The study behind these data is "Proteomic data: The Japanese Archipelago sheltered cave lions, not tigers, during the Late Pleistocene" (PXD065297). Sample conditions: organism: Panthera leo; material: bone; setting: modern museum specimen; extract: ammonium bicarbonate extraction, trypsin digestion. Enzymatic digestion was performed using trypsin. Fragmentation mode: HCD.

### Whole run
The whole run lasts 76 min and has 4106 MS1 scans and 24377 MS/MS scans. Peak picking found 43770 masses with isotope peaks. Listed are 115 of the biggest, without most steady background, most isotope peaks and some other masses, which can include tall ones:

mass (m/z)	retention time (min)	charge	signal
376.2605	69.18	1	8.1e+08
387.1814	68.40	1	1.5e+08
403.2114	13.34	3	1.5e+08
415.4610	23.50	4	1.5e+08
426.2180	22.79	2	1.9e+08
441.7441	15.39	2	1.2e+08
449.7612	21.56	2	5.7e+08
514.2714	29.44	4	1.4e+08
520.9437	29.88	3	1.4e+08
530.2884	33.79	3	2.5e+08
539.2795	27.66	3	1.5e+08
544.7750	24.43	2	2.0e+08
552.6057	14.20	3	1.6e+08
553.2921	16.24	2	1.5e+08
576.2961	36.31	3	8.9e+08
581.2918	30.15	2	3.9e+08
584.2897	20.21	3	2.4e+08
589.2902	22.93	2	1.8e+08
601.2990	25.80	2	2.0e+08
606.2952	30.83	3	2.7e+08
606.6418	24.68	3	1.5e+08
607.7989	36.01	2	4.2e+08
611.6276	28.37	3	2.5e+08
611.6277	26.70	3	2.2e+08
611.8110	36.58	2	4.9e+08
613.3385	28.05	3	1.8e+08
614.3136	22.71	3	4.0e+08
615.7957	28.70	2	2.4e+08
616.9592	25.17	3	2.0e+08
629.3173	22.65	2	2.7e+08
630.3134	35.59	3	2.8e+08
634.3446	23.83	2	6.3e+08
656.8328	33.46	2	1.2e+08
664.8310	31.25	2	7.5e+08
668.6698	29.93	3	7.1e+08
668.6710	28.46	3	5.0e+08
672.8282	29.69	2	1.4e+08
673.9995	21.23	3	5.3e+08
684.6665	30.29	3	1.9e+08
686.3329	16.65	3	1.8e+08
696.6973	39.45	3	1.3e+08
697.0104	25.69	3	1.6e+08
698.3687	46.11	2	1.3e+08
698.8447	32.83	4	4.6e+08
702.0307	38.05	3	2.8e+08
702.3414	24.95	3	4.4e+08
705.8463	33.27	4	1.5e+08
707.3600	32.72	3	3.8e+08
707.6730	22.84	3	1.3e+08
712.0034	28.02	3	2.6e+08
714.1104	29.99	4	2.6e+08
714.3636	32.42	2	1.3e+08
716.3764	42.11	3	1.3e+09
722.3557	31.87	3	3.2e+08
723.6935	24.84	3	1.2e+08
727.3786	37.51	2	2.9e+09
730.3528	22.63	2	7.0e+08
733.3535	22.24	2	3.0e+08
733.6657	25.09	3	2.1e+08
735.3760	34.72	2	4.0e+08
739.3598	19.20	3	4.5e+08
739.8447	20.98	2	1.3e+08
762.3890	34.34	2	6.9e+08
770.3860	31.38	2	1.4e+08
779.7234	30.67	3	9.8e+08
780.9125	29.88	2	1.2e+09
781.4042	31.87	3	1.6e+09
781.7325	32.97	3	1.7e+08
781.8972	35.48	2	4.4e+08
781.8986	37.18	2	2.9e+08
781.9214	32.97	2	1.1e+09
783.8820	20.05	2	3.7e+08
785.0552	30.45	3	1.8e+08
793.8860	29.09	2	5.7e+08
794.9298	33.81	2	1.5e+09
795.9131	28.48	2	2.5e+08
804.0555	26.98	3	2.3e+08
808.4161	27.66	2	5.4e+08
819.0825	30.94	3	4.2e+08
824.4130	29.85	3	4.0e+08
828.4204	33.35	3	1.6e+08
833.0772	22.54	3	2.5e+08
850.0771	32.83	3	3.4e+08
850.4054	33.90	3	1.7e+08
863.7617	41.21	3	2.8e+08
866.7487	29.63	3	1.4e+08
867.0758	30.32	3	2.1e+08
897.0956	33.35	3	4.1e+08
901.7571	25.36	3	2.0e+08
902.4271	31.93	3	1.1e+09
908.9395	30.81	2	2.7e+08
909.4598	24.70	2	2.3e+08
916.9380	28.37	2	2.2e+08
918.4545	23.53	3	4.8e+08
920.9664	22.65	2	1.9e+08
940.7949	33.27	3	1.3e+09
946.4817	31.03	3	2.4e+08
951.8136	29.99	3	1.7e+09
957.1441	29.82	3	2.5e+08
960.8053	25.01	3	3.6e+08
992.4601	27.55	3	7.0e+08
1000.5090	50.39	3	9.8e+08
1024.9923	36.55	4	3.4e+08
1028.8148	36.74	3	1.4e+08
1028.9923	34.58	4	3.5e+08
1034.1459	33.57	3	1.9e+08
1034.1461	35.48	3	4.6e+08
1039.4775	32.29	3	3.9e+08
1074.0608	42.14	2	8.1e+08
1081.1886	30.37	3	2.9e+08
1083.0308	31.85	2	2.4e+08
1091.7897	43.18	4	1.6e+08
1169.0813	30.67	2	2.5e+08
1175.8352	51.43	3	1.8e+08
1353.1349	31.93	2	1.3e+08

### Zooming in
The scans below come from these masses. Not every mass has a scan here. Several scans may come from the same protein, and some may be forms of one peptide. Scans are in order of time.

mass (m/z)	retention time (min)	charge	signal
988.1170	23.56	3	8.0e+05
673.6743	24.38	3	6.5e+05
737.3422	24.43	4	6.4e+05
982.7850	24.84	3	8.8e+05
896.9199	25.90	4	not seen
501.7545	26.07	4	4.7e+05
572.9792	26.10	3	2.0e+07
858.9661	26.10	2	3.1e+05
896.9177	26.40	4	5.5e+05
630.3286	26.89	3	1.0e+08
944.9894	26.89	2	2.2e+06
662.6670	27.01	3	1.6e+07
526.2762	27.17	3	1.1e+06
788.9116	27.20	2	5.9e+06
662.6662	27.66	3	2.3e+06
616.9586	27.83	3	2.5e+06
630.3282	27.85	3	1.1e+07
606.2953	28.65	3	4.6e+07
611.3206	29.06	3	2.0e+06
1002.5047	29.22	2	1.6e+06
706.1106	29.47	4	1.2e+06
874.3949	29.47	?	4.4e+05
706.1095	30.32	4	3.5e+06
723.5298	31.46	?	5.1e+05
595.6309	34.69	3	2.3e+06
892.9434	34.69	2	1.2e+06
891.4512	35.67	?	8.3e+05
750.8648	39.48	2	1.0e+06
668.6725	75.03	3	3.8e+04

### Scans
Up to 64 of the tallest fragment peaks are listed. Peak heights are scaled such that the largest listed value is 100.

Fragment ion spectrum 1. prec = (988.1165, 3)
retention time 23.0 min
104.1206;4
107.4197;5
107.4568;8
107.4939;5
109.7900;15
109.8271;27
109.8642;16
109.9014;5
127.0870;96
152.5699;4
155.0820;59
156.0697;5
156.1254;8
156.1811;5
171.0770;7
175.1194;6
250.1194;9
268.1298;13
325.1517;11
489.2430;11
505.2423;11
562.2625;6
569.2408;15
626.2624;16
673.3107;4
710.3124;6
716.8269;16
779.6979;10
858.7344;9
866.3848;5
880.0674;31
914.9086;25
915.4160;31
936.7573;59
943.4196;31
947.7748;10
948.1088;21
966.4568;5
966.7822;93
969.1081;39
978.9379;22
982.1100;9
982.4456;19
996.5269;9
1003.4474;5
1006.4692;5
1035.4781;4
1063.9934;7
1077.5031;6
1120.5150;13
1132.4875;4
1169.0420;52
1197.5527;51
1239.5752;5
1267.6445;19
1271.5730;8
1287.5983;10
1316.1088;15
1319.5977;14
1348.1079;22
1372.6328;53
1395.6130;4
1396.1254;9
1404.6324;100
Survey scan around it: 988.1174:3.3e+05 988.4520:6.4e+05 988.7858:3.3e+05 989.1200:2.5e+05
First choice: GPP[+15.9949]GPM[+15.9949]GPP[+15.9949]GLAGPP[+15.9949]GESGREGSP[+15.9949]GAEGSP[+15.9949]GR
Match confidence: possible
Close rivals: GPP[+15.9949]GP[+15.9949]MGPP[+15.9949]GLAGPP[+15.9949]GESGREGSP[+15.9949]GAEGSP[+15.9949]GR - unlikely
Fragments explained for the first candidate: 127.0870 a2; 155.0820 b2; 171.0770 int P[+15.9949]G; 175.1194 y1; 250.1194 b3-H2O; 268.1298 b3; 325.1517 b4; 489.2430 y5; 505.2423 b6-CH4SO; 562.2625 b7-CH4SO; 569.2408 b6; 626.2624 b7; 673.3107 y14^2; 716.8269 y15^2; 866.3848 y18^2; 914.9086 y19^2; 915.4160 y19^2 isotope; 936.7573 y30^3; 943.4196 y20^2; 966.7822 precursor-CH4SO^3; 969.1081 y31^3; 978.9379 y21^2; 982.1100 precursor-H2O^3; 982.4456 precursor-NH3^3; 1003.4474 y11; 1006.4692 b11; 1035.4781 y22^2; 1063.9934 y23^2; 1077.5031 b12; 1120.5150 y24^2; 1132.4875 y12; 1169.0420 y25^2; 1197.5527 y26^2; 1271.5730 y13-NH3; 1287.5983 y28-CH4SO^2; 1316.1088 y29-CH4SO^2; 1319.5977 y28^2; 1348.1079 y29^2; 1372.6328 y30-CH4SO^2; 1396.1254 y30-NH3^2; 1404.6324 y30^2

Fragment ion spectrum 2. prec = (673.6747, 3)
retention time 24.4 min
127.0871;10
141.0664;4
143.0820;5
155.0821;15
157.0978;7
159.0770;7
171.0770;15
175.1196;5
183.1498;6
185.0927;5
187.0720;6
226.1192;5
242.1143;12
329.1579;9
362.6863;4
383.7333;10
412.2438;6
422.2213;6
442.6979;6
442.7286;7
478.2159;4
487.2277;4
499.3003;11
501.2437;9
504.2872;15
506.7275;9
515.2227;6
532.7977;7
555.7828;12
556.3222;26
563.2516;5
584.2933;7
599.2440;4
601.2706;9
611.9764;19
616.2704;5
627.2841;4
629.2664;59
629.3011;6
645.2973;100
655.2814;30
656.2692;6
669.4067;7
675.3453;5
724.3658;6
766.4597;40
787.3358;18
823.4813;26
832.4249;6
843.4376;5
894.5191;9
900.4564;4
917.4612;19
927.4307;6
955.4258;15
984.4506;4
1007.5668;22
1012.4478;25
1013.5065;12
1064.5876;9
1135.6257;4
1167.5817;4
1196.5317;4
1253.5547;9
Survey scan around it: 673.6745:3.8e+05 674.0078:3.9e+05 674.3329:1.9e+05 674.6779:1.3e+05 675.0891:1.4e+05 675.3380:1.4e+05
First choice: NGDRGETGPAGP[+15.9949]AGPIGPVGAR
Match confidence: probable
Peaks accounted for: 127.0871 int GP-CO; 141.0664 int TG-H2O; 143.0820 int GP[+15.9949]-CO; 155.0821 int GP; 157.0978 int VG; 159.0770 int TG; 171.0770 int GP[+15.9949]; 175.1196 y1; 185.0927 int P[+15.9949]A; 187.0720 int GE; 226.1192 int GPA; 242.1143 int AGP[+15.9949]; 329.1579 int GDR; 383.7333 y8^2; 412.2438 y9^2; 442.6979 b9^2; 478.2159 b10^2; 499.3003 y5; 504.2872 y11^2; 506.7275 b11^2; 532.7977 y12^2; 556.3222 y6; 563.2516 b12^2; 601.2706 a6; 627.2841 b14^2; 629.2664 b6; 669.4067 y7; 766.4597 y8; 787.3358 b8; 823.4813 y9; 894.5191 y10; 927.4307 a10; 955.4258 b10; 984.4506 a11; 1007.5668 y11; 1012.4478 b11; 1064.5876 y12; 1135.6257 y13; 1196.5317 b13; 1253.5547 b14

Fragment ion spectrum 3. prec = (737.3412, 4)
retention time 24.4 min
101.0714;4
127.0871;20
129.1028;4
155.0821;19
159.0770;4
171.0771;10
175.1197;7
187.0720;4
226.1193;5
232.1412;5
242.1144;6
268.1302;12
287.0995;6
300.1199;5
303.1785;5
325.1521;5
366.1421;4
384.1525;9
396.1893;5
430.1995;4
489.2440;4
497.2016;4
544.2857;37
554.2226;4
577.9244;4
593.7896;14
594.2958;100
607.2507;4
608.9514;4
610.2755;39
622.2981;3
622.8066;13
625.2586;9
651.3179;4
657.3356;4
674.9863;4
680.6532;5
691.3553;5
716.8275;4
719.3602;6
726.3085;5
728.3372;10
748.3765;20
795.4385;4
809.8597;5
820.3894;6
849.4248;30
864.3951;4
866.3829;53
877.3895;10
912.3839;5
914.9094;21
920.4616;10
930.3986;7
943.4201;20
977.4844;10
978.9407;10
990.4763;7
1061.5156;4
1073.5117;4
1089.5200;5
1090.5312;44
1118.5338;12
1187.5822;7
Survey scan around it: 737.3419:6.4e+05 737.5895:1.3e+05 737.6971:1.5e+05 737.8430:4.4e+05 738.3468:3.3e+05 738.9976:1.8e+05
First choice: GPP[+15.9949]GPMGPP[+15.9949]GLAGPP[+15.9949]GESGREGSP[+15.9949]GAEGSP[+15.9949]GR
Match confidence: unlikely
Peaks accounted for: 127.0871 a2; 155.0821 b2; 175.1197 y1; 226.1193 int AGP; 232.1412 y2; 242.1144 int P[+15.9949]GA; 268.1302 b3; 300.1199 int P[+15.9949]GE; 325.1521 b4; 430.1995 y9^2; 489.2440 y5; 577.9244 y18^3; 716.8275 y15^2; 728.3372 y8-H2O; 809.8597 y17^2; 866.3829 y18^2; 877.3895 b10; 914.9094 y19^2; 943.4201 y20^2; 978.9407 y21^2; 990.4763 b11; 1061.5156 b12; 1118.5338 b13

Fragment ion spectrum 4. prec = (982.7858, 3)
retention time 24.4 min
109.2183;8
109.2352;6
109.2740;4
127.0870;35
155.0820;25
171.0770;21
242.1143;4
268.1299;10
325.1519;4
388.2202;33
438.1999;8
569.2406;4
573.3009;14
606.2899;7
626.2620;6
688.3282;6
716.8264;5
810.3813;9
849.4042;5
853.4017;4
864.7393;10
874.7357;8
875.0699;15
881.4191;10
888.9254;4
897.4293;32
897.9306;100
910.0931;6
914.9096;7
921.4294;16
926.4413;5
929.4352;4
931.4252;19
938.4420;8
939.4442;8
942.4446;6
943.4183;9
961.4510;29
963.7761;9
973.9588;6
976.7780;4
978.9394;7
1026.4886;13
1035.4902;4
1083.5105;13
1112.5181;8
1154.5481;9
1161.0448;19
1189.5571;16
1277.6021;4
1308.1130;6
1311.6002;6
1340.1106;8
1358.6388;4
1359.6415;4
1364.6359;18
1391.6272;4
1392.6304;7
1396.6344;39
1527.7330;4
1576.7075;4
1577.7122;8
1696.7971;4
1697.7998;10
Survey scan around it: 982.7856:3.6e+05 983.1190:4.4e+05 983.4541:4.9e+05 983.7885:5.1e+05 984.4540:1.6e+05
First choice: GPP[+15.9949]GP[+15.9949]MGPPGLAGPP[+15.9949]GESGREGSP[+15.9949]GAEGSP[+15.9949]GR
Match confidence: unlikely
Close rivals: GPP[+15.9949]GPM[+15.9949]GPPGLAGPP[+15.9949]GESGREGSP[+15.9949]GAEGSP[+15.9949]GR - unlikely
Fragments explained for the first candidate: 127.0870 a2; 155.0820 b2; 242.1143 int P[+15.9949]GA; 268.1299 b3; 325.1519 b4; 438.1999 b5; 569.2406 b6; 626.2620 b7; 716.8264 y15^2; 914.9096 y19^2; 931.4252 y30^3; 943.4183 y20^2; 963.7761 y31^3; 976.7780 precursor-H2O^3; 978.9394 y21^2; 1035.4902 y22^2; 1112.5181 y24^2; 1161.0448 y25^2; 1189.5571 y26^2; 1311.6002 y28^2; 1340.1106 y29^2; 1396.6344 y30^2

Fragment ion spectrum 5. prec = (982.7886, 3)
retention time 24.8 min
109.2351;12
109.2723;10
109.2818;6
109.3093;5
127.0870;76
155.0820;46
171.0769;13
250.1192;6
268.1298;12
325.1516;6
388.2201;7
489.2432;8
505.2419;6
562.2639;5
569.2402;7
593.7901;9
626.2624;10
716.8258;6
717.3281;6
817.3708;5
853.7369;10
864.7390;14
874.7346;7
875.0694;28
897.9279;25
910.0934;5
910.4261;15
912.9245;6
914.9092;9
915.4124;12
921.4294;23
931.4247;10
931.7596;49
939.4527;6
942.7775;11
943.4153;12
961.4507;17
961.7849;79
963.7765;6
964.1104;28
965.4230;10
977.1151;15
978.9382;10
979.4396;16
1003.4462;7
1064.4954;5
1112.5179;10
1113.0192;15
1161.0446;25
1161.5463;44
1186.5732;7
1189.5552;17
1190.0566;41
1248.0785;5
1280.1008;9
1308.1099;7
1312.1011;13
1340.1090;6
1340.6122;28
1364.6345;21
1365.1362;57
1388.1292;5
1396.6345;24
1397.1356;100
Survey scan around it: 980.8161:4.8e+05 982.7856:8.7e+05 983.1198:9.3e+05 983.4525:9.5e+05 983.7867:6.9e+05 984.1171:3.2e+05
First choice: GPP[+15.9949]GPM[+15.9949]GPPGLAGPP[+15.9949]GESGREGSP[+15.9949]GAEGSP[+15.9949]GR
Match confidence: unlikely
Close rivals: GPP[+15.9949]GP[+15.9949]MGPPGLAGPP[+15.9949]GESGREGSP[+15.9949]GAEGSP[+15.9949]GR - unlikely
Fragments explained for the first candidate: 127.0870 a2; 155.0820 b2; 250.1192 b3-H2O; 268.1298 b3; 325.1516 b4; 489.2432 y5; 505.2419 b6-CH4SO; 562.2639 b7-CH4SO; 569.2402 b6; 626.2624 b7; 716.8258 y15^2; 717.3281 y15^2 isotope; 914.9092 y19^2; 915.4124 y19^2 isotope; 931.4247 y30^3; 943.4153 y20^2; 961.4507 precursor-CH4SO^3; 963.7765 y31^3; 977.1151 precursor-NH3^3; 978.9382 y21^2; 979.4396 y21^2 isotope; 1003.4462 y11; 1112.5179 y24^2; 1113.0192 y24^2 isotope; 1161.0446 y25^2; 1161.5463 y25^2 isotope; 1189.5552 y26^2; 1190.0566 y26^2 isotope; 1308.1099 y29-CH4SO^2; 1340.1090 y29^2; 1364.6345 y30-CH4SO^2; 1365.1362 y30-CH4SO^2 isotope; 1388.1292 y30-NH3^2; 1396.6345 y30^2

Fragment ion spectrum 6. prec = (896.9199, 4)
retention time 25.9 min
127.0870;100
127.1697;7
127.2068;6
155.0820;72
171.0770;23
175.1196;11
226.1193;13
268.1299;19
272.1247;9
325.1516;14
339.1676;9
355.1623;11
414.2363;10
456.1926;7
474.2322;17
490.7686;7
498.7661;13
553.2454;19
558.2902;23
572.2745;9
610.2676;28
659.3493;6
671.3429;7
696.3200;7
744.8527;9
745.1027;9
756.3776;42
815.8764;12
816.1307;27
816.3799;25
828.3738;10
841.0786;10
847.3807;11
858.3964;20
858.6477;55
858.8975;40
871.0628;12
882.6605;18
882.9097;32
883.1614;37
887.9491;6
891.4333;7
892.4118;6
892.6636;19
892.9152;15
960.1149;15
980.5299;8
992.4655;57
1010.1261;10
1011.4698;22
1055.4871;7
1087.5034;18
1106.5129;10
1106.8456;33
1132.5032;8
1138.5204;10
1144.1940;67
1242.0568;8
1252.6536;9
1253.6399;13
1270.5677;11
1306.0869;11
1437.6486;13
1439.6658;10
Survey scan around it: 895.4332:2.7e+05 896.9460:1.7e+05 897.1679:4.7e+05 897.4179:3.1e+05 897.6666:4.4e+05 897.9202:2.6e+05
First choice: GPP[+15.9949]GPMGPPGLAGPP[+15.9949]GESGREGSP[+15.9949]GAEGSP[+15.9949]GRDGSP[+15.9949]GPK
Match confidence: unlikely
Close rivals: GPP[+15.9949]GPMGPPGLAGP[+15.9949]P[+15.9949]GESGREGSPGAEGSP[+15.9949]GRDGSP[+15.9949]GPK - unlikely
Fragments explained for the first candidate: 127.0870 a2; 155.0820 b2; 171.0770 int P[+15.9949]G; 226.1193 int AGP; 268.1299 b3; 325.1516 b4; 339.1676 int AGPP[+15.9949]; 355.1623 int SP[+15.9949]GP; 414.2363 y4; 456.1926 int P[+15.9949]GPMG; 553.2454 b6; 558.2902 y6; 572.2745 y12^2; 610.2676 b7; 696.3200 y22^3; 828.3738 y26^3; 847.3807 y27^3; 858.3964 y37^4; 858.6477 y37^4 isotope; 858.8975 y37^4 2nd isotope; 871.0628 y28^3; 882.6605 y38^4; 882.9097 y38^4 isotope; 883.1614 y38^4 2nd isotope; 892.4118 precursor-H2O^4; 892.6636 precursor-NH3^4; 892.9152 precursor-NH3^4 isotope; 960.1149 y31^3; 992.4655 y32^3; 1011.4698 y33^3; 1087.5034 y35^3; 1106.5129 y36^3; 1106.8456 y36^3 isotope; 1144.1940 y37^3; 1242.0568 y26^2; 1270.5677 y27^2; 1306.0869 y28^2; 1439.6658 y31^2

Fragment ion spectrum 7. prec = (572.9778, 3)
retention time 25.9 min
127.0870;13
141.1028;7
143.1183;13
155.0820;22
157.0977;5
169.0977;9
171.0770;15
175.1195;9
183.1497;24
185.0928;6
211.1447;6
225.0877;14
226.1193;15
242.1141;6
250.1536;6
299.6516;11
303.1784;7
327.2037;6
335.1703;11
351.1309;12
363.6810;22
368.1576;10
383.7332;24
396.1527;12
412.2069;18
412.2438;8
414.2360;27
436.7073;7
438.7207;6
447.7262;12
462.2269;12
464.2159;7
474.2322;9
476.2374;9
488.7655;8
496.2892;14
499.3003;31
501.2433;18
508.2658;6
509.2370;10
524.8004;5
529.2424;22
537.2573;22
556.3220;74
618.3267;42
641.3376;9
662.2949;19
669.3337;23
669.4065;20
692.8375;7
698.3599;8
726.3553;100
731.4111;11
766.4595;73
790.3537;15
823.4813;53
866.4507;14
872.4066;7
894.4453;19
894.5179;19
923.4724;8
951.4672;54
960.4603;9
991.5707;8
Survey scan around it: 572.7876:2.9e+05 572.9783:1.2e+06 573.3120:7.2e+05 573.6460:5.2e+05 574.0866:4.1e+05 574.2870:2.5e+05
Against scan 2, the neutral mass is about 302.09 Da lighter. The peaks in common include that scan's y5, y6, y7, y8, y8^2, y9, y9^2 and y10. Moved by the same mass, divided by the ion's charge: scan 2's b12^2 to 412.2069 (b9^2 here), b13 to 894.4453 (b10 here), b14 to 951.4672 (b11 here), b14^2 to 476.2374 (b11^2 here).
First choice: RGETGPAGPAGPIGPVGAR
Match confidence: confident
Peaks accounted for: 127.0870 int GP-CO; 141.1028 int PA-CO; 155.0820 int GP; 157.0977 int VG; 169.0977 int PA; 175.1195 y1; 183.1497 int PI-CO; 211.1447 int PI; 226.1193 int GPA; 250.1536 y5^2; 299.6516 b6^2; 303.1784 y3; 335.1703 b7^2; 363.6810 b8^2; 383.7332 y8^2; 412.2069 b9^2; 412.2438 y9^2; 438.7207 b10-H2O^2; 447.7262 b10^2; 476.2374 b11^2; 496.2892 y11^2; 499.3003 y5; 501.2433 b5; 524.8004 y12^2; 556.3220 y6; 641.3376 a7; 669.3337 b7; 669.4065 y7; 698.3599 a8; 726.3553 b8; 766.4595 y8; 823.4813 y9; 866.4507 a10; 894.4453 b10; 894.5179 y10; 923.4724 a11; 951.4672 b11; 991.5707 y11

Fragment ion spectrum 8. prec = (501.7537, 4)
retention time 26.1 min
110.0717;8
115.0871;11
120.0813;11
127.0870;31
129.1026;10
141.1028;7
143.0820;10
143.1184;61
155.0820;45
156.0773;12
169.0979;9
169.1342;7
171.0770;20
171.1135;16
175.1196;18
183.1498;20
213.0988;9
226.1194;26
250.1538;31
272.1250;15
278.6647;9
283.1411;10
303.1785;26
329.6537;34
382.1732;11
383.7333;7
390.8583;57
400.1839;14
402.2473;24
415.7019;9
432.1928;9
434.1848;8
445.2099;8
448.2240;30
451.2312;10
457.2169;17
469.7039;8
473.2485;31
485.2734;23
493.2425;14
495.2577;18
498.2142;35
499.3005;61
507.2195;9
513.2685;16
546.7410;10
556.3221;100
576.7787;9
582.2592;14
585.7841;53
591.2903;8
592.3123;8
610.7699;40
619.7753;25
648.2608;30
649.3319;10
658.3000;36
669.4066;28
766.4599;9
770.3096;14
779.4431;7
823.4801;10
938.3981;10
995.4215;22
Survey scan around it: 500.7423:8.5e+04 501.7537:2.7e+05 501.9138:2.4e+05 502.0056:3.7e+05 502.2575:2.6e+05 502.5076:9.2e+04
Relative to scan 2, this peptide measures about 15.02 Da lighter. The peaks in common include that scan's y1, y5, y6, y7, y8, y8^2 and y9. Moved by the same mass, divided by the ion's charge: scan 2's b14^2 to 619.7753.
First choice: N[+0.9840]GDRGETGPAGPAGPIGPVGAR
Match confidence: likely
Peaks accounted for: 175.1196 y1; 226.1194 int GPA; 250.1538 y5^2; 278.6647 y6^2; 283.1411 int GPAG; 303.1785 y3; 383.7333 y8^2; 402.2473 y4; 434.1848 b9-H2O^2; 451.2312 int PAGPAG; 469.7039 b10-H2O^2; 498.2142 b11-H2O^2; 499.3005 y5; 507.2195 b11^2; 546.7410 b12-H2O^2; 556.3221 y6; 582.2592 b13-H2O^2; 610.7699 b14-H2O^2; 619.7753 b14^2; 669.4066 y7; 766.4599 y8; 770.3096 b8-H2O; 823.4801 y9; 938.3981 b10-H2O; 995.4215 b11-H2O

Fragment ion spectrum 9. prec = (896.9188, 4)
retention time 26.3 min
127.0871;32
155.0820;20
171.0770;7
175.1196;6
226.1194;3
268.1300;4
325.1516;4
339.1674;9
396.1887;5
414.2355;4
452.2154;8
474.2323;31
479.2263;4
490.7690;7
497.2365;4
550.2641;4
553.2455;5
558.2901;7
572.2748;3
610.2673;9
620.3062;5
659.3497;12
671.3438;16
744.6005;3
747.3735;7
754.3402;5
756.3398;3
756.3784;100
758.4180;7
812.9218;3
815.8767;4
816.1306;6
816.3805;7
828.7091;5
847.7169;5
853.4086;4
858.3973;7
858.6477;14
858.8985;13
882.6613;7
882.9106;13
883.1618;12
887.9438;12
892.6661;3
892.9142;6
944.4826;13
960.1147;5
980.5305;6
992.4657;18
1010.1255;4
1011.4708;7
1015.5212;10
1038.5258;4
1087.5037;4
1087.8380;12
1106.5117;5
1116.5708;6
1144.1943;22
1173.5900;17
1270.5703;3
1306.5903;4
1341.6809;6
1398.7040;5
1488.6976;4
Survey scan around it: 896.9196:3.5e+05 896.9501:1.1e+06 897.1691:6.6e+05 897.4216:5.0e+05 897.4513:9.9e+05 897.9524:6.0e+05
First choice: GPP[+15.9949]GPMGPPGLAGPP[+15.9949]GESGREGSP[+15.9949]GAEGSP[+15.9949]GRDGSP[+15.9949]GPK
Match confidence: unlikely
Close rivals: GPP[+15.9949]GPMGPP[+15.9949]GLAGPP[+15.9949]GESGREGSPGAEGSP[+15.9949]GRDGSP[+15.9949]GPK - unlikely
Fragments explained for the first candidate: 127.0871 a2; 155.0820 b2; 226.1194 int AGP; 268.1300 b3; 325.1516 b4; 339.1674 int AGPP[+15.9949]; 414.2355 y4; 553.2455 b6; 558.2901 y6; 572.2748 y12^2; 610.2673 b7; 858.3973 y37^4; 858.6477 y37^4 isotope; 858.8985 y37^4 2nd isotope; 882.6613 y38^4; 882.9106 y38^4 isotope; 883.1618 y38^4 2nd isotope; 892.6661 precursor-NH3^4; 892.9142 precursor-NH3^4 isotope; 960.1147 y31^3; 992.4657 y32^3; 1011.4708 y33^3; 1087.5037 y35^3; 1087.8380 y35^3 isotope; 1106.5117 y36^3; 1144.1943 y37^3; 1270.5703 y27^2

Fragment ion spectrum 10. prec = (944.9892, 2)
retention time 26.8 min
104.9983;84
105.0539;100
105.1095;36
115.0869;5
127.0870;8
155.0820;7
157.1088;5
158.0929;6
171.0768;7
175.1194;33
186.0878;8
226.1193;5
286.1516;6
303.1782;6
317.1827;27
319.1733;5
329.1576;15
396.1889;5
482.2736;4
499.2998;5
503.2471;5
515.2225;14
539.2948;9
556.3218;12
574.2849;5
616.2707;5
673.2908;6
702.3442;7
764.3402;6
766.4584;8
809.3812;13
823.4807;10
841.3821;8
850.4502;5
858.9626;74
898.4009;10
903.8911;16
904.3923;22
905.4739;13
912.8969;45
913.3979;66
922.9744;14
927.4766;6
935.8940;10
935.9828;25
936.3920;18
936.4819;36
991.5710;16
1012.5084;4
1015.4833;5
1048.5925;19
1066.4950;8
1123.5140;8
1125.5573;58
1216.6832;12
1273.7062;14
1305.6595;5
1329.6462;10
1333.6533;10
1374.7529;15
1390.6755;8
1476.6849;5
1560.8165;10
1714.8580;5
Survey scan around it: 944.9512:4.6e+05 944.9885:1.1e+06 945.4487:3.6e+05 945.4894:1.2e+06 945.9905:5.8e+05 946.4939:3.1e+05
Compared with scan 7, the neutral mass is about 172.05 Da heavier. Recurring here: scan 7's y1, y3, y5, y6, y8, y9 and y11. Moved by the same mass: scan 7's b5 to 673.2908 (b7 here), b7 to 841.3821 (b9 here), b8 to 898.4009 (b10 here), b10 to 1066.4950 (b12 here), b11 to 1123.5140 (b13 here).
First choice: GDRGETGPAGPAGPIGPVGAR
Match confidence: confident
Peaks accounted for: 157.1088 y1-H2O; 158.0929 y1-NH3; 175.1194 y1; 226.1193 int GPA; 286.1516 y3-NH3; 303.1782 y3; 329.1576 b3; 482.2736 y5-NH3; 499.2998 y5; 515.2225 b5; 539.2948 y6-NH3; 556.3218 y6; 616.2707 b6; 673.2908 b7; 766.4584 y8; 823.4807 y9; 841.3821 b9; 850.4502 y19-NH3^2; 858.9626 y19^2; 898.4009 b10; 935.9828 precursor-H2O^2; 936.4819 precursor-NH3^2; 991.5710 y11; 1048.5925 y12; 1066.4950 b12; 1123.5140 b13; 1216.6832 y14; 1273.7062 y15; 1305.6595 a15; 1333.6533 b15; 1374.7529 y16; 1390.6755 b16; 1560.8165 y18; 1714.8580 b20

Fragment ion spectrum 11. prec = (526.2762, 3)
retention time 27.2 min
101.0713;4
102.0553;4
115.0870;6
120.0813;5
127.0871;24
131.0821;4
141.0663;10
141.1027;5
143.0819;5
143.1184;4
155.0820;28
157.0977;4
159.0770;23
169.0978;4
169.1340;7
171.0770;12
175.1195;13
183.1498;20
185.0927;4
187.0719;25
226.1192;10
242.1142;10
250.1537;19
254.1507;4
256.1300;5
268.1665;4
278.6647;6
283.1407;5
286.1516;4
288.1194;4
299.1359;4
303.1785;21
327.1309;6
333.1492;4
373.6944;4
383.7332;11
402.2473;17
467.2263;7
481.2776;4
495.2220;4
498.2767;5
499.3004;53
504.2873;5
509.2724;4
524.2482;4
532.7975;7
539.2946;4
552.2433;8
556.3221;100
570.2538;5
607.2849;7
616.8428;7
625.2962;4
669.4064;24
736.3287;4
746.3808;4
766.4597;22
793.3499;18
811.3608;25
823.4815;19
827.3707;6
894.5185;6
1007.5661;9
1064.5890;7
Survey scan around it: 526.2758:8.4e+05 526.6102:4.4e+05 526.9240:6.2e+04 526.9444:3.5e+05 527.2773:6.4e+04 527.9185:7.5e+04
Relative to scan 2, this peptide measures about 442.20 Da lighter. The peaks in common include that scan's y8, y8^2, y9, y10, y11, y11^2, y12 and y12^2. Shifted by that mass: that scan's b6 to 187.0719 (b2 here), b11 to 570.2538 (b7 here), b14 to 811.3608 (b10 here).
First choice: GETGPAGP[+15.9949]AGPIGPVGAR
Match confidence: probable
Peaks accounted for: 102.0553 imm(E); 127.0871 int GP-CO; 141.1027 int PA-CO; 143.0819 int GP[+15.9949]-CO; 155.0820 int GP; 157.0977 int VG; 159.0770 a2; 169.0978 int PA; 171.0770 int GP[+15.9949]; 175.1195 y1; 185.0927 int P[+15.9949]A; 187.0719 b2; 226.1192 int GPA; 242.1142 int AGP[+15.9949]; 250.1537 y5^2; 254.1507 int GPV; 256.1300 int TGP; 268.1665 int GPI; 278.6647 y6^2; 283.1407 int GPAG; 286.1516 y3-NH3; 288.1194 b3; 299.1359 int GP[+15.9949]AG; 303.1785 y3; 327.1309 b4-H2O; 383.7332 y8^2; 402.2473 y4; 467.2263 int PAGP[+15.9949]AG; 495.2220 b6-H2O; 499.3004 y5; 504.2873 y11^2; 509.2724 int P[+15.9949]AGPIG; 532.7975 y12^2; 539.2946 y6-NH3; 552.2433 b7-H2O; 556.3221 y6; 570.2538 b7; 616.8428 y14^2; 669.4064 y7; 736.3287 b9-H2O; 766.4597 y8; 793.3499 b10-H2O; 811.3608 b10; 823.4815 y9; 894.5185 y10; 1007.5661 y11; 1064.5890 y12

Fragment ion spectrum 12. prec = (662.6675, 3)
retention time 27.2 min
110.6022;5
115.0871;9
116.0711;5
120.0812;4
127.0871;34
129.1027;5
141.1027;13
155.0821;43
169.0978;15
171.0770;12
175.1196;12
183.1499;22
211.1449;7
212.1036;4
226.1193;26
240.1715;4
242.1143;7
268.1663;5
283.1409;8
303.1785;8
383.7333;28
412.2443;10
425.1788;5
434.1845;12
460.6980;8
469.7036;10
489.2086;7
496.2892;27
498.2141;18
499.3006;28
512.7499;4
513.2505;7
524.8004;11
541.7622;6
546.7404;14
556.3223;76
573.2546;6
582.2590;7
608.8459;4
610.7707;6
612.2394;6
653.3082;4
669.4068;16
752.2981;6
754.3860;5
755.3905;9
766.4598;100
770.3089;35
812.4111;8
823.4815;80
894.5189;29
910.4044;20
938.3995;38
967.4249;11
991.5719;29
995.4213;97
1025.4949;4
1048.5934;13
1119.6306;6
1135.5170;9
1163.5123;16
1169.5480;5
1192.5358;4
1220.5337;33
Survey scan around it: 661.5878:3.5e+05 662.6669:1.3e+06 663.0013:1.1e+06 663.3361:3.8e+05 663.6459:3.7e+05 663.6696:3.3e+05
Against scan 2, the neutral mass is about 33.02 Da lighter. The peaks in common include that scan's y5, y6, y7, y8, y8^2, y9, y9^2 and y10. Shifted by that mass, divided by the ion's charge: scan 2's b12^2 to 546.7404, b13 to 1163.5123, b14 to 1220.5337, b14^2 to 610.7707.
First choice: N[-17.0265]GDRGETGPAGPAGPIGPVGAR
Match confidence: likely
Peaks accounted for: 127.0871 int GP-CO; 141.1027 int PA-CO; 155.0821 int GP; 169.0978 int PA; 175.1196 y1; 183.1499 int PI-CO; 211.1449 int PI; 226.1193 int GPA; 268.1663 int GPI; 283.1409 int GPAG; 303.1785 y3; 383.7333 y8^2; 412.2443 y9^2; 425.1788 b9-H2O^2; 434.1845 b9^2; 460.6980 b10-H2O^2; 469.7036 b10^2; 489.2086 b11-H2O^2; 496.2892 y11^2; 498.2141 b11^2; 499.3006 y5; 524.8004 y12^2; 546.7404 b12^2; 556.3223 y6; 573.2546 b13-H2O^2; 582.2590 b13^2; 608.8459 y14^2; 610.7707 b14^2; 612.2394 b6; 669.4068 y7; 752.2981 b8-H2O; 766.4598 y8; 770.3089 b8; 823.4815 y9; 894.5189 y10; 910.4044 a10; 938.3995 b10; 967.4249 a11; 991.5719 y11; 995.4213 b11; 1048.5934 y12; 1119.6306 y13; 1135.5170 a13; 1163.5123 b13; 1192.5358 a14; 1220.5337 b14

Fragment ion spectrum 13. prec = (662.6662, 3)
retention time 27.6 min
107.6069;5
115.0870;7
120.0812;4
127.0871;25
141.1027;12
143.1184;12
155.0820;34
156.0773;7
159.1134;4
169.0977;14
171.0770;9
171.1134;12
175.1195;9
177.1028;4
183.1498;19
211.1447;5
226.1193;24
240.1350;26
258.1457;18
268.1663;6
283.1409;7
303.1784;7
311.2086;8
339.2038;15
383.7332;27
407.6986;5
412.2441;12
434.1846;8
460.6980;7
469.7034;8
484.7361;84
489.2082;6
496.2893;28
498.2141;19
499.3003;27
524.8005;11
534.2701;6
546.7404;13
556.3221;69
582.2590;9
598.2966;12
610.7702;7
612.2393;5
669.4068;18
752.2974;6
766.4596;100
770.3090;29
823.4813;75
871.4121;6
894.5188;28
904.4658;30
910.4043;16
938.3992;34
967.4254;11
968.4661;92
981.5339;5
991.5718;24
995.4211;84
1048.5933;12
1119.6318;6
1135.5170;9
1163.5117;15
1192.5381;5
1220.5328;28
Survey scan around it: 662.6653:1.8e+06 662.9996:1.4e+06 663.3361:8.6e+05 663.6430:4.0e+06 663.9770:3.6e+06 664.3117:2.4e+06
Against scan 2, this peptide measures about 33.03 Da lighter. Shared peaks include that scan's y5, y6, y7, y8, y8^2, y9, y9^2 and y10. Moved by the same mass, divided by the ion's charge: scan 2's b12^2 to 546.7404, b13 to 1163.5117, b14 to 1220.5328, b14^2 to 610.7702.
First choice: N[-17.0265]GDRGETGPAGPAGPIGPVGAR
Match confidence: likely
Peaks accounted for: 127.0871 int GP-CO; 141.1027 int PA-CO; 143.1184 int IG-CO; 155.0820 int GP; 169.0977 int PA; 171.1134 int IG; 175.1195 y1; 183.1498 int PI-CO; 211.1447 int PI; 226.1193 int GPA; 268.1663 int GPI; 283.1409 int GPAG; 303.1784 y3; 339.2038 int AGPI; 383.7332 y8^2; 412.2441 y9^2; 434.1846 b9^2; 460.6980 b10-H2O^2; 469.7034 b10^2; 489.2082 b11-H2O^2; 496.2893 y11^2; 498.2141 b11^2; 499.3003 y5; 524.8005 y12^2; 546.7404 b12^2; 556.3221 y6; 582.2590 b13^2; 610.7702 b14^2; 612.2393 b6; 669.4068 y7; 752.2974 b8-H2O; 766.4596 y8; 770.3090 b8; 823.4813 y9; 894.5188 y10; 910.4043 a10; 938.3992 b10; 967.4254 a11; 991.5718 y11; 995.4211 b11; 1048.5933 y12; 1119.6318 y13; 1135.5170 a13; 1163.5117 b13; 1192.5381 a14; 1220.5328 b14

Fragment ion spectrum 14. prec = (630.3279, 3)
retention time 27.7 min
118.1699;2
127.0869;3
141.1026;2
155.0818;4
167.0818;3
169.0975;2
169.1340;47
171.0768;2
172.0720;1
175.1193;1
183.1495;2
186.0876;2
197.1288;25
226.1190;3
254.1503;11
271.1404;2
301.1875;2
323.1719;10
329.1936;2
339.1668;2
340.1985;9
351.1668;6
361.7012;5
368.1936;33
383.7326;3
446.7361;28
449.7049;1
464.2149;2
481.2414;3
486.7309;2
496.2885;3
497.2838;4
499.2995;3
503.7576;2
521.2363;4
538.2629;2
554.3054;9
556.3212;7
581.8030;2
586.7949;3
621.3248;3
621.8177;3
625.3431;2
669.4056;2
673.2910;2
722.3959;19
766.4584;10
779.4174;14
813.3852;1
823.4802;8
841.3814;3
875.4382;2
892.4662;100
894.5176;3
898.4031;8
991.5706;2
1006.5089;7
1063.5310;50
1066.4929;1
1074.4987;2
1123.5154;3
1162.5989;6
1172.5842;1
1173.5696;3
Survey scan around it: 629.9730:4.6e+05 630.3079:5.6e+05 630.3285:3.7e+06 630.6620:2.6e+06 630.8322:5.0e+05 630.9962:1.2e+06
The same neutral mass as scan 10, in a different charge state. The peaks in common include scan 10's b12, b13, y1, y5, y6, y8, y9 and y11.
First choice: GDRGETGPAGPAGPIGPVGAR
Match confidence: probable
Peaks accounted for: 175.1193 y1; 383.7326 y8^2; 449.7049 b10^2; 496.2885 y11^2; 499.2995 y5; 556.3212 y6; 669.4056 y7; 673.2910 b7; 766.4584 y8; 813.3852 a9; 823.4802 y9; 841.3814 b9; 894.5176 y10; 898.4031 b10; 991.5706 y11; 1066.4929 b12; 1123.5154 b13

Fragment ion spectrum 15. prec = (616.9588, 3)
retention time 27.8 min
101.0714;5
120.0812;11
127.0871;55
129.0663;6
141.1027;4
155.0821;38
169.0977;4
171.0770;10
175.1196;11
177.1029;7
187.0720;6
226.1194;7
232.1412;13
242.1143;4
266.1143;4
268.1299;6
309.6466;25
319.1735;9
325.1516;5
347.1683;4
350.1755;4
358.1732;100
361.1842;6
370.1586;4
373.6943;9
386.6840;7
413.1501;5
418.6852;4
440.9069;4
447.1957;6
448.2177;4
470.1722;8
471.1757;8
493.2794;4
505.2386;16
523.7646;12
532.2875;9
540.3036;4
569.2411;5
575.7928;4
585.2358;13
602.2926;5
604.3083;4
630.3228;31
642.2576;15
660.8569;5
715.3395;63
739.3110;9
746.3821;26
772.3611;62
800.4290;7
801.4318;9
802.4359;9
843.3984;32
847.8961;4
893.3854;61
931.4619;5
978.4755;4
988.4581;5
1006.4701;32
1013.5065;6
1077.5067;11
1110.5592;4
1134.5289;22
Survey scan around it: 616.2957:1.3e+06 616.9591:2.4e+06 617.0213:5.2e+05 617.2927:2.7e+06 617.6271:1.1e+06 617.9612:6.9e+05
First choice: GPP[+15.9949]GP[+15.9949]M[+15.9949]GPPGLAGPP[+15.9949]GESGR
Match confidence: possible
Close rivals: GPP[+15.9949]GP[+15.9949]M[+15.9949]GPPGLAGP[+15.9949]PGESGR - unlikely
Fragments explained for the first candidate: 101.0714 int AG-CO; 127.0871 a2; 129.0663 int AG; 155.0821 b2; 171.0770 int P[+15.9949]G; 175.1196 y1; 187.0720 int GE; 226.1194 int AGP; 232.1412 y2; 268.1299 b3; 309.6466 y6^2; 319.1735 y3; 325.1516 b4; 358.1732 y7^2; 386.6840 y8^2; 448.2177 y4; 493.2794 int PPGLAG; 505.2386 y5; 569.2411 int P[+15.9949]M[+15.9949]GPPG; 585.2358 b6; 604.3083 y13^2; 642.2576 b7; 715.3395 y7; 739.3110 b8; 772.3611 y8; 843.3984 y9; 847.8961 y18^2; 893.3854 b10; 978.4755 a11; 988.4581 b11-H2O; 1006.4701 b11; 1013.5065 y11; 1077.5067 b12; 1110.5592 y12; 1134.5289 b13

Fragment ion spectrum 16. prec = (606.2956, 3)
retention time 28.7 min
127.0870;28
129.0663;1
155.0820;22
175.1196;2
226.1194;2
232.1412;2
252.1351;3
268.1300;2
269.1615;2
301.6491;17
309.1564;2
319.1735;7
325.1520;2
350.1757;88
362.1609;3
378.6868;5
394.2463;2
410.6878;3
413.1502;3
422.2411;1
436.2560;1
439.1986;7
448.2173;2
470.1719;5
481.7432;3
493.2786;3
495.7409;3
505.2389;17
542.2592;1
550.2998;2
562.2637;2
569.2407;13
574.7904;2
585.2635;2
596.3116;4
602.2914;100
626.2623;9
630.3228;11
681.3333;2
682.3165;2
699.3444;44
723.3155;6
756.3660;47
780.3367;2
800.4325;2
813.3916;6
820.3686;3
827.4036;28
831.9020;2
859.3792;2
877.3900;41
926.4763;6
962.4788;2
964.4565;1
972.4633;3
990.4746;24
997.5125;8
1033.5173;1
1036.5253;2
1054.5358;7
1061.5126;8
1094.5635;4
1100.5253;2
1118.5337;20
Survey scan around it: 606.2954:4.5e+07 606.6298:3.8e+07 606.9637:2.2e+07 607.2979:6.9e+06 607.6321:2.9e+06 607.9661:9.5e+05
First choice: GPP[+15.9949]GPM[+15.9949]GPPGLAGPPGESGR
Match confidence: possible
Close rivals: GPP[+15.9949]GP[+15.9949]MGPPGLAGPPGESGR - unlikely
Fragments explained for the first candidate: 127.0870 a2; 129.0663 int AG; 155.0820 b2; 175.1196 y1; 226.1194 int AGP; 232.1412 y2; 252.1351 int GPP; 268.1300 b3; 301.6491 y6^2; 309.1564 int GPPG; 319.1735 y3; 325.1520 b4; 350.1757 y7^2; 378.6868 y8^2; 436.2560 int PPGLA; 448.2173 y4; 493.2786 int PPGLAG; 505.2389 y5; 562.2637 b7-CH4SO; 569.2407 b6; 585.2635 y6-NH3; 596.3116 y13^2; 602.2914 y6; 626.2623 b7; 681.3333 y7-H2O; 682.3165 y7-NH3; 699.3444 y7; 723.3155 b8; 756.3660 y8; 813.3916 b10-CH4SO; 820.3686 b9; 827.4036 y9; 831.9020 y18^2; 859.3792 b10-H2O; 877.3900 b10; 926.4763 b11-CH4SO; 962.4788 a11; 972.4633 b11-H2O; 990.4746 b11; 997.5125 y11; 1033.5173 a12; 1054.5358 b13-CH4SO; 1061.5126 b12; 1094.5635 y12; 1100.5253 b13-H2O; 1118.5337 b13

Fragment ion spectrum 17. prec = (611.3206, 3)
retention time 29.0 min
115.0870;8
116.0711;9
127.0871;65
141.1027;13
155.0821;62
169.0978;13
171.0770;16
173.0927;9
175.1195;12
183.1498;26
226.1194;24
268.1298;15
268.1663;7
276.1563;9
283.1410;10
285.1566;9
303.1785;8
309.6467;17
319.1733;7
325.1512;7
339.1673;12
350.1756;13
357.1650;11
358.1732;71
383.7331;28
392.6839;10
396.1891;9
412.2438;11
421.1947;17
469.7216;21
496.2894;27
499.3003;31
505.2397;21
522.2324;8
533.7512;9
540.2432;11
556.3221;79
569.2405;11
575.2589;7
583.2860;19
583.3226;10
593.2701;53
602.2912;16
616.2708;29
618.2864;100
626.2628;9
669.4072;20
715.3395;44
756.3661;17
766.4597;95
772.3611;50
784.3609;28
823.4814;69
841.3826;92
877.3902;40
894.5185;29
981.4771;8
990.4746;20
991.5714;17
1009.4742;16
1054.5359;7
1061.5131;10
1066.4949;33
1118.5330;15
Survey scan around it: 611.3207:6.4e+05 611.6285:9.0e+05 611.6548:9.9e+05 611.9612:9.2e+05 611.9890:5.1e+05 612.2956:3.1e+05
Against scan 14, the neutral mass is about 57.02 Da lighter. The peaks in common include scan 14's y6, y7, y8, y8^2, y9, y10, y11 and y11^2. Moved by the same mass, divided by the ion's charge: scan 14's b7 to 616.2708 (b6 here), b9 to 784.3609 (b8 here), b10 to 841.3826 (b9 here), b10^2 to 421.1947 (b9^2 here), b12 to 1009.4742 (b11 here).
First choice: DRGETGPAGPAGPIGPVGAR
Match confidence: confident
Peaks accounted for: 127.0871 int GP-CO; 141.1027 int PA-CO; 155.0821 int GP; 169.0978 int PA; 175.1195 y1; 226.1194 int GPA; 268.1663 int GPI; 283.1410 int GPAG; 303.1785 y3; 357.1650 b7^2; 383.7331 y8^2; 392.6839 b8^2; 412.2438 y9^2; 421.1947 b9^2; 469.7216 b10^2; 496.2894 y11^2; 499.3003 y5; 505.2397 b11^2; 533.7512 b12^2; 556.3221 y6; 616.2708 b6; 669.4072 y7; 756.3661 a8; 766.4597 y8; 784.3609 b8; 823.4814 y9; 841.3826 b9; 894.5185 y10; 981.4771 a11; 991.5714 y11; 1009.4742 b11; 1066.4949 b12

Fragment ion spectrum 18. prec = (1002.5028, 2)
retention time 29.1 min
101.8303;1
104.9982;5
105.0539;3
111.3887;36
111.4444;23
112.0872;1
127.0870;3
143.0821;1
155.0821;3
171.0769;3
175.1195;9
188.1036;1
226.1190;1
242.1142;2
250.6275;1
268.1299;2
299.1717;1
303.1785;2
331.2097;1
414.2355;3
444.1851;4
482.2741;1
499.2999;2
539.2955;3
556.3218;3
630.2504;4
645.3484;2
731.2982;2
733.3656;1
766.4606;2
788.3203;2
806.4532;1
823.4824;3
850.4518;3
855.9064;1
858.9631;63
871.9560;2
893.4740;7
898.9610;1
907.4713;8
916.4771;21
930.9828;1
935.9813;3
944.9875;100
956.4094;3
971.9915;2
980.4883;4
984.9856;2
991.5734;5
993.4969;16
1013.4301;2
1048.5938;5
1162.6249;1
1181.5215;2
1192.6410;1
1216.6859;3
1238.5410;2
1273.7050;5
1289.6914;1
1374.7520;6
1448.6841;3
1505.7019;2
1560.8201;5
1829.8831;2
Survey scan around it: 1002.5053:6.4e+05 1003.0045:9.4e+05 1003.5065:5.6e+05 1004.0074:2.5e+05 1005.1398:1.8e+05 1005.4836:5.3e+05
Against scan 2, the neutral mass is about 15.01 Da lighter. Recurring here: scan 2's y1, y5, y6, y8 and y9. Shifted by that mass: scan 2's b13 to 1181.5215, b14 to 1238.5410.
First choice: N[+0.9840]GDRGETGPAGPAGPIGPVGAR
Match confidence: confident
Peaks accounted for: 112.0872 imm(R-NH3); 127.0870 int GP-CO; 155.0821 int GP; 175.1195 y1; 226.1190 int GPA; 303.1785 y3; 444.1851 b4; 482.2741 y5-NH3; 499.2999 y5; 539.2955 y6-NH3; 556.3218 y6; 630.2504 b6; 731.2982 b7; 766.4606 y8; 788.3203 b8; 806.4532 y9-NH3; 823.4824 y9; 850.4518 y19-NH3^2; 858.9631 y19^2; 907.4713 y20-H2O^2; 916.4771 y20^2; 935.9813 y21-H2O^2; 944.9875 y21^2; 956.4094 b10; 991.5734 y11; 993.4969 precursor-H2O^2; 1013.4301 b11; 1048.5938 y12; 1181.5215 b13; 1216.6859 y14; 1238.5410 b14; 1273.7050 y15; 1374.7520 y16; 1448.6841 b16; 1505.7019 b17; 1560.8201 y18; 1829.8831 b21

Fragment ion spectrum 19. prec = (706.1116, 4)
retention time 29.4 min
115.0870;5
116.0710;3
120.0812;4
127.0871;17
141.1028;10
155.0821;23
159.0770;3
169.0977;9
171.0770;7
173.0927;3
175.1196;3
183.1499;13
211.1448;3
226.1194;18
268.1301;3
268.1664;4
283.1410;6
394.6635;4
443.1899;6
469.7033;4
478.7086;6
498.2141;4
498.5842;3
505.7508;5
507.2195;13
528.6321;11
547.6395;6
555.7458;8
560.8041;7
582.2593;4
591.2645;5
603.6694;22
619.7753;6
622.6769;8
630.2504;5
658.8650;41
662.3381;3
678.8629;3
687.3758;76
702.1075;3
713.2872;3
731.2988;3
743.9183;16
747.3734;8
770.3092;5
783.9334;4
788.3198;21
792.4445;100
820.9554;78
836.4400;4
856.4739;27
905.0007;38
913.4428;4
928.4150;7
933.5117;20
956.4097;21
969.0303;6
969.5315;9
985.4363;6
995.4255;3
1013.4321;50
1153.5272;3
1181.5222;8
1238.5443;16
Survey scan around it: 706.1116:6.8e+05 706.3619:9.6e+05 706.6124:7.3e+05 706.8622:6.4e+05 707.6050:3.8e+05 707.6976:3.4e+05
Relative to scan 18, the neutral mass is about 817.43 Da heavier. Shared peaks include that scan's b6, b7, b8, b10, b11, b13, b14 and y1.
First choice: N[+0.9840]GDRGETGPAGPAGPIGPVGARGPAGPQGPR
Match confidence: probable
Peaks accounted for: 127.0871 int GP-CO; 141.1028 int PA-CO; 155.0821 int GP; 159.0770 int TG; 169.0977 int PA; 175.1196 y1; 183.1499 int PI-CO; 211.1448 int PI; 226.1194 int PQ; 268.1664 int GPI; 283.1410 int GPQ; 394.6635 b8^2; 443.1899 b9^2; 469.7033 b10-H2O^2; 478.7086 b10^2; 498.2141 b11-H2O^2; 507.2195 b11^2; 528.6321 y17^3; 547.6395 y18^3; 555.7458 b12^2; 560.8041 y12^2; 582.2593 b13-H2O^2; 591.2645 b13^2; 603.6694 y20^3; 619.7753 b14^2; 622.6769 y21^3; 630.2504 b6; 658.8650 y14^2; 678.8629 y15-NH3^2; 687.3758 y15^2; 713.2872 b7-H2O; 731.2988 b7; 743.9183 y16^2; 770.3092 b8-H2O; 783.9334 y17-NH3^2; 788.3198 b8; 792.4445 y17^2; 820.9554 y18^2; 836.4400 y9; 856.4739 y19^2; 905.0007 y20^2; 928.4150 a10; 933.5117 y21^2; 956.4097 b10; 969.0303 y22^2; 969.5315 y22^2 isotope; 985.4363 a11; 995.4255 b11-H2O; 1013.4321 b11; 1153.5272 a13; 1181.5222 b13; 1238.5443 b14

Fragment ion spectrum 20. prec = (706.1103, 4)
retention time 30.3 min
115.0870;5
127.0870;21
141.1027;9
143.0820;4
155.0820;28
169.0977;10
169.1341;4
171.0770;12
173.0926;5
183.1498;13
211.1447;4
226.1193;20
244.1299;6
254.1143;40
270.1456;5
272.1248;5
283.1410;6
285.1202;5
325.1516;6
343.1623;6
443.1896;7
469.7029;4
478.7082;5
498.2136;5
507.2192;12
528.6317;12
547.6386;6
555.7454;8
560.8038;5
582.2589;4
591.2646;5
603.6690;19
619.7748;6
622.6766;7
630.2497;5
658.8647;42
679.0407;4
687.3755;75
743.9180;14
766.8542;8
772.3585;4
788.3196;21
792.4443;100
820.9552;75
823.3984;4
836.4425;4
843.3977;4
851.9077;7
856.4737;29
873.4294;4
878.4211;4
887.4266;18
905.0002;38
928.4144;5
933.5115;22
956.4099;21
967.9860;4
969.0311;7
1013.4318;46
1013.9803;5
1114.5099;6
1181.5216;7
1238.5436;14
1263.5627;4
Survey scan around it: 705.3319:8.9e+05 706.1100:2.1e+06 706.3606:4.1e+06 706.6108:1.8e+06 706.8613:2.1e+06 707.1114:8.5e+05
Same precursor as scan 19. Recurring here: scan 19's y18^2, y18^3, y19^2, y20^2, y20^3, y21^2, y21^3 and y22^2.
First choice: N[+0.9840]GDRGETGPAGPAGPIGPVGARGPAGPQGPR
Match confidence: probable
Peaks accounted for: 127.0870 int GP-CO; 141.1027 int PA-CO; 155.0820 int GP; 169.0977 int PA; 183.1498 int PI-CO; 211.1447 int PI; 226.1193 int PQ; 283.1410 int GPQ; 443.1896 b9^2; 469.7029 b10-H2O^2; 478.7082 b10^2; 498.2136 b11-H2O^2; 507.2192 b11^2; 528.6317 y17^3; 547.6386 y18^3; 555.7454 b12^2; 560.8038 y12^2; 582.2589 b13-H2O^2; 591.2646 b13^2; 603.6690 y20^3; 619.7748 b14^2; 622.6766 y21^3; 630.2497 b6; 658.8647 y14^2; 687.3755 y15^2; 743.9180 y16^2; 788.3196 b8; 792.4443 y17^2; 820.9552 y18^2; 836.4425 y9; 856.4737 y19^2; 905.0002 y20^2; 928.4144 a10; 933.5115 y21^2; 956.4099 b10; 969.0311 y22^2; 1013.4318 b11; 1181.5216 b13; 1238.5436 b14

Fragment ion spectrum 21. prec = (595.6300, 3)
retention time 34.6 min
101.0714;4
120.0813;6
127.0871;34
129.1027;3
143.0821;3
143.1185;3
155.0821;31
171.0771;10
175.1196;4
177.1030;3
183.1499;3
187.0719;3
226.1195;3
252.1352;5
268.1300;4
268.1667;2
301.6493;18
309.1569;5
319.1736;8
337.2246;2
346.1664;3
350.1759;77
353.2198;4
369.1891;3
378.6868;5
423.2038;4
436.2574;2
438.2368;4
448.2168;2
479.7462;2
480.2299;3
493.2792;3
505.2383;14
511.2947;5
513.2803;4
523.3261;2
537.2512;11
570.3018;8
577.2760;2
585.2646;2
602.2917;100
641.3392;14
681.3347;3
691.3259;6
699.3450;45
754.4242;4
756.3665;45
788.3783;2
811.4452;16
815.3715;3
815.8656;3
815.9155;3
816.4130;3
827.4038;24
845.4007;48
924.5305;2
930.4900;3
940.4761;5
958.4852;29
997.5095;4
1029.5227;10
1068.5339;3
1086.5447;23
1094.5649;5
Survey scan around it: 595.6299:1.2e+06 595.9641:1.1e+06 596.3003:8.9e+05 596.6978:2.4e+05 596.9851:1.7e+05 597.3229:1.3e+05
First choice: GPPGPMGPPGLAGPPGESGR
Match confidence: confident
Peaks accounted for: 127.0871 a2; 155.0821 b2; 175.1196 y1; 187.0719 int GE; 226.1195 int AGP; 252.1352 b3; 268.1667 int PGL; 301.6493 y6^2; 309.1569 b4; 319.1736 y3; 350.1759 y7^2; 378.6868 y8^2; 436.2574 int PPGLA; 448.2168 y4; 480.2299 int PPGPM; 493.2792 int PPGLAG; 505.2383 y5; 537.2512 b6; 585.2646 y6-NH3; 602.2917 y6; 681.3347 y7-H2O; 691.3259 b8; 699.3450 y7; 756.3665 y8; 788.3783 b9; 827.4038 y9; 845.4007 b10; 930.4900 a11; 958.4852 b11; 997.5095 y11; 1029.5227 b12; 1068.5339 b13-H2O; 1086.5447 b13; 1094.5649 y12

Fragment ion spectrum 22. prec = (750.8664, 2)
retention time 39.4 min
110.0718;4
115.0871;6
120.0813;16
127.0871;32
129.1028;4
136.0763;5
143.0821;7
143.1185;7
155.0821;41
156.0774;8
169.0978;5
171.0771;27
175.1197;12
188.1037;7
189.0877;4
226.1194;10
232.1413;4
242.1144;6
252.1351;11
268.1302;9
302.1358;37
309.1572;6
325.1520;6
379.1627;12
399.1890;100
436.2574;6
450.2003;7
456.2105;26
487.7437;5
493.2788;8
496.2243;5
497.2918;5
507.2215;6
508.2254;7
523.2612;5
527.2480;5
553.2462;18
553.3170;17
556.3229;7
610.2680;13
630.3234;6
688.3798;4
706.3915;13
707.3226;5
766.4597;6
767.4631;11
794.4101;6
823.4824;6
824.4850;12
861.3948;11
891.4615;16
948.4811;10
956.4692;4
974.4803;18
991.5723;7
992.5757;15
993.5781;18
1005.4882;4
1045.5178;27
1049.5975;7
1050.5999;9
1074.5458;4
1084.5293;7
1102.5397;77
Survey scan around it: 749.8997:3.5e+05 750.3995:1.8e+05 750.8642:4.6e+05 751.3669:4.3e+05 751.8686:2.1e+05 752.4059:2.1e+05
First choice: GPP[+15.9949]GPMGPPGLAGPPGE
Match confidence: likely
Close rivals: GP[+15.9949]PGPMGPPGLAGPPGE - unlikely; GPPGPM[+15.9949]GPPGLAGPPGE - unlikely
Fragments explained for the first candidate: 127.0871 a2; 143.0821 int P[+15.9949]G-CO; 155.0821 b2; 171.0771 int P[+15.9949]G; 226.1194 int AGP; 252.1351 int GPP; 268.1302 b3; 302.1358 y3; 309.1572 int GPPG; 325.1520 b4; 399.1890 y4; 436.2574 int PPGLA; 456.2105 y5; 493.2788 int PPGLAG; 496.2243 int PP[+15.9949]GPM; 527.2480 y6; 553.2462 b6; 610.2680 b7; 707.3226 b8; 794.4101 y9; 861.3948 b10; 891.4615 y10; 948.4811 y11; 956.4692 b11-H2O; 974.4803 b11; 1045.5178 b12; 1074.5458 a13; 1084.5293 b13-H2O; 1102.5397 b13

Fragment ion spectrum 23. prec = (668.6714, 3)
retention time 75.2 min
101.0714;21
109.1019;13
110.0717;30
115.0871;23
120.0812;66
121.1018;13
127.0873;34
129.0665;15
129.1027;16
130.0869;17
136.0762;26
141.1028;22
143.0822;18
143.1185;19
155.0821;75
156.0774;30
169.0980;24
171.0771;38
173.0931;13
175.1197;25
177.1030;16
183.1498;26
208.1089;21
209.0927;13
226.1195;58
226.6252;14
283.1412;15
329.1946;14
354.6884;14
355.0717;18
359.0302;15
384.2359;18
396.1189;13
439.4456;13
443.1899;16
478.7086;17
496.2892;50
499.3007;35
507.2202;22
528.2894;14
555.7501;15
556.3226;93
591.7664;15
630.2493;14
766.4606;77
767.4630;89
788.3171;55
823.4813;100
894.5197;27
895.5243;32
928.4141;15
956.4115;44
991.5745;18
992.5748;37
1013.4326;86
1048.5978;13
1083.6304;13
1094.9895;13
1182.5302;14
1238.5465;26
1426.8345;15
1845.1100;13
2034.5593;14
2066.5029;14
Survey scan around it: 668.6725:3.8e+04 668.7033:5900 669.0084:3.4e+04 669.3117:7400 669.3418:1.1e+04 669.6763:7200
Same neutral mass as scan 18, in a different charge state, but 46 min later. Shared peaks include scan 18's b14, y1, y5, y6, y8, y9, y11 and y12.
First choice: N[+0.9840]GDRGETGPAGPAGPIGPVGAR
Match confidence: probable
Peaks accounted for: 101.0714 int AG-CO; 127.0873 int GP-CO; 129.0665 int AG; 141.1028 int PA-CO; 155.0821 int GP; 169.0980 int PA; 175.1197 y1; 226.1195 int GPA; 283.1412 int GPAG; 384.2359 y4-H2O; 443.1899 b9^2; 478.7086 b10^2; 496.2892 y11^2; 499.3007 y5; 507.2202 b11^2; 555.7501 b12^2; 556.3226 y6; 630.2493 b6; 766.4606 y8; 788.3171 b8; 823.4813 y9; 894.5197 y10; 928.4141 a10; 956.4115 b10; 991.5745 y11; 1013.4326 b11; 1048.5978 y12; 1238.5465 b14

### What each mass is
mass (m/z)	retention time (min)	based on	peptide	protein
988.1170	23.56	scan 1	GPP[+15.9949]GPM[+15.9949]GPP[+15.9949]GLAGPP[+15.9949]GESGREGSP[+15.9949]GAEGSP[+15.9949]GR (only a guess)	COL1A1, if the peptide is right
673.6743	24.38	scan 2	NGDRGETGPAGP[+15.9949]AGPIGPVGAR	COL1A1
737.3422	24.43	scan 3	GPP[+15.9949]GPMGPP[+15.9949]GLAGPP[+15.9949]GESGREGSP[+15.9949]GAEGSP[+15.9949]GR (only a guess)	COL1A1, if the peptide is right
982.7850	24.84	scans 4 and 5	GPP[+15.9949]GPM[+15.9949]GPPGLAGPP[+15.9949]GESGREGSP[+15.9949]GAEGSP[+15.9949]GR (only a guess)	COL1A1, if the peptide is right
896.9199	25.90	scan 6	GPP[+15.9949]GPMGPPGLAGPP[+15.9949]GESGREGSP[+15.9949]GAEGSP[+15.9949]GRDGSP[+15.9949]GPK (only a guess)	COL1A1, if the peptide is right
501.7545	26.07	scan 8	N[+0.9840]GDRGETGPAGPAGPIGPVGAR (uncertain)	COL1A1, if the peptide is right
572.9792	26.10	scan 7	RGETGPAGPAGPIGPVGAR	COL1A1
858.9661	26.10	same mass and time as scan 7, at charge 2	RGETGPAGPAGPIGPVGAR	COL1A1
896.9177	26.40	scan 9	GPP[+15.9949]GPMGPPGLAGPP[+15.9949]GESGREGSP[+15.9949]GAEGSP[+15.9949]GRDGSP[+15.9949]GPK (only a guess)	COL1A1, if the peptide is right
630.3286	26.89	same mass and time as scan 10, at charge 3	GDRGETGPAGPAGPIGPVGAR	COL1A1
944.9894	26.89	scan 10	GDRGETGPAGPAGPIGPVGAR	COL1A1
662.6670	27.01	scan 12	N[-17.0265]GDRGETGPAGPAGPIGPVGAR (uncertain)	COL1A1, if the peptide is right
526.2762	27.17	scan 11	GETGPAGP[+15.9949]AGPIGPVGAR	COL1A1
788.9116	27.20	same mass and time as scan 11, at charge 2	GETGPAGP[+15.9949]AGPIGPVGAR	COL1A1
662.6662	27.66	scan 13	N[-17.0265]GDRGETGPAGPAGPIGPVGAR (uncertain)	COL1A1, if the peptide is right
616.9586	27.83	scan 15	GPP[+15.9949]GP[+15.9949]M[+15.9949]GPPGLAGPP[+15.9949]GESGR (uncertain)	COL1A1, if the peptide is right
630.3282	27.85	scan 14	GDRGETGPAGPAGPIGPVGAR	COL1A1
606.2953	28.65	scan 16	GPP[+15.9949]GPM[+15.9949]GPPGLAGPPGESGR (only a guess)	COL1A1, if the peptide is right
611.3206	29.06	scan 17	DRGETGPAGPAGPIGPVGAR	COL1A1
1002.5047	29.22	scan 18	N[+0.9840]GDRGETGPAGPAGPIGPVGAR	COL1A1
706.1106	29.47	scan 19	N[+0.9840]GDRGETGPAGPAGPIGPVGARGPAGPQGPR	COL1A1
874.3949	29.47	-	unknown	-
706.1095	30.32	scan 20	N[+0.9840]GDRGETGPAGPAGPIGPVGARGPAGPQGPR	COL1A1
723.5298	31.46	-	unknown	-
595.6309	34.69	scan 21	GPPGPMGPPGLAGPPGESGR	COL1A1
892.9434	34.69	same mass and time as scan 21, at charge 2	GPPGPMGPPGLAGPPGESGR	COL1A1
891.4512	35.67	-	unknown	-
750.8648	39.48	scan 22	GPP[+15.9949]GPMGPPGLAGPPGE (site uncertain)	COL1A1
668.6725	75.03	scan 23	N[+0.9840]GDRGETGPAGPAGPIGPVGAR	COL1A1

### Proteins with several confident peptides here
- Scans 2, 7, 10, 11, 14, 17, 18, 19, 20, 21, 22 and 23: 8 peptides of Collagen type I alpha 1 chain (COL1A1, A0A8C8Y4U8, Panthera leo). These scans cover residues 992-1011 and 1060-1090 of its 1461 residues. Scans 1, 3, 4, 5, 6, 8, 9, 12, 13, 15 and 16 may belong here too.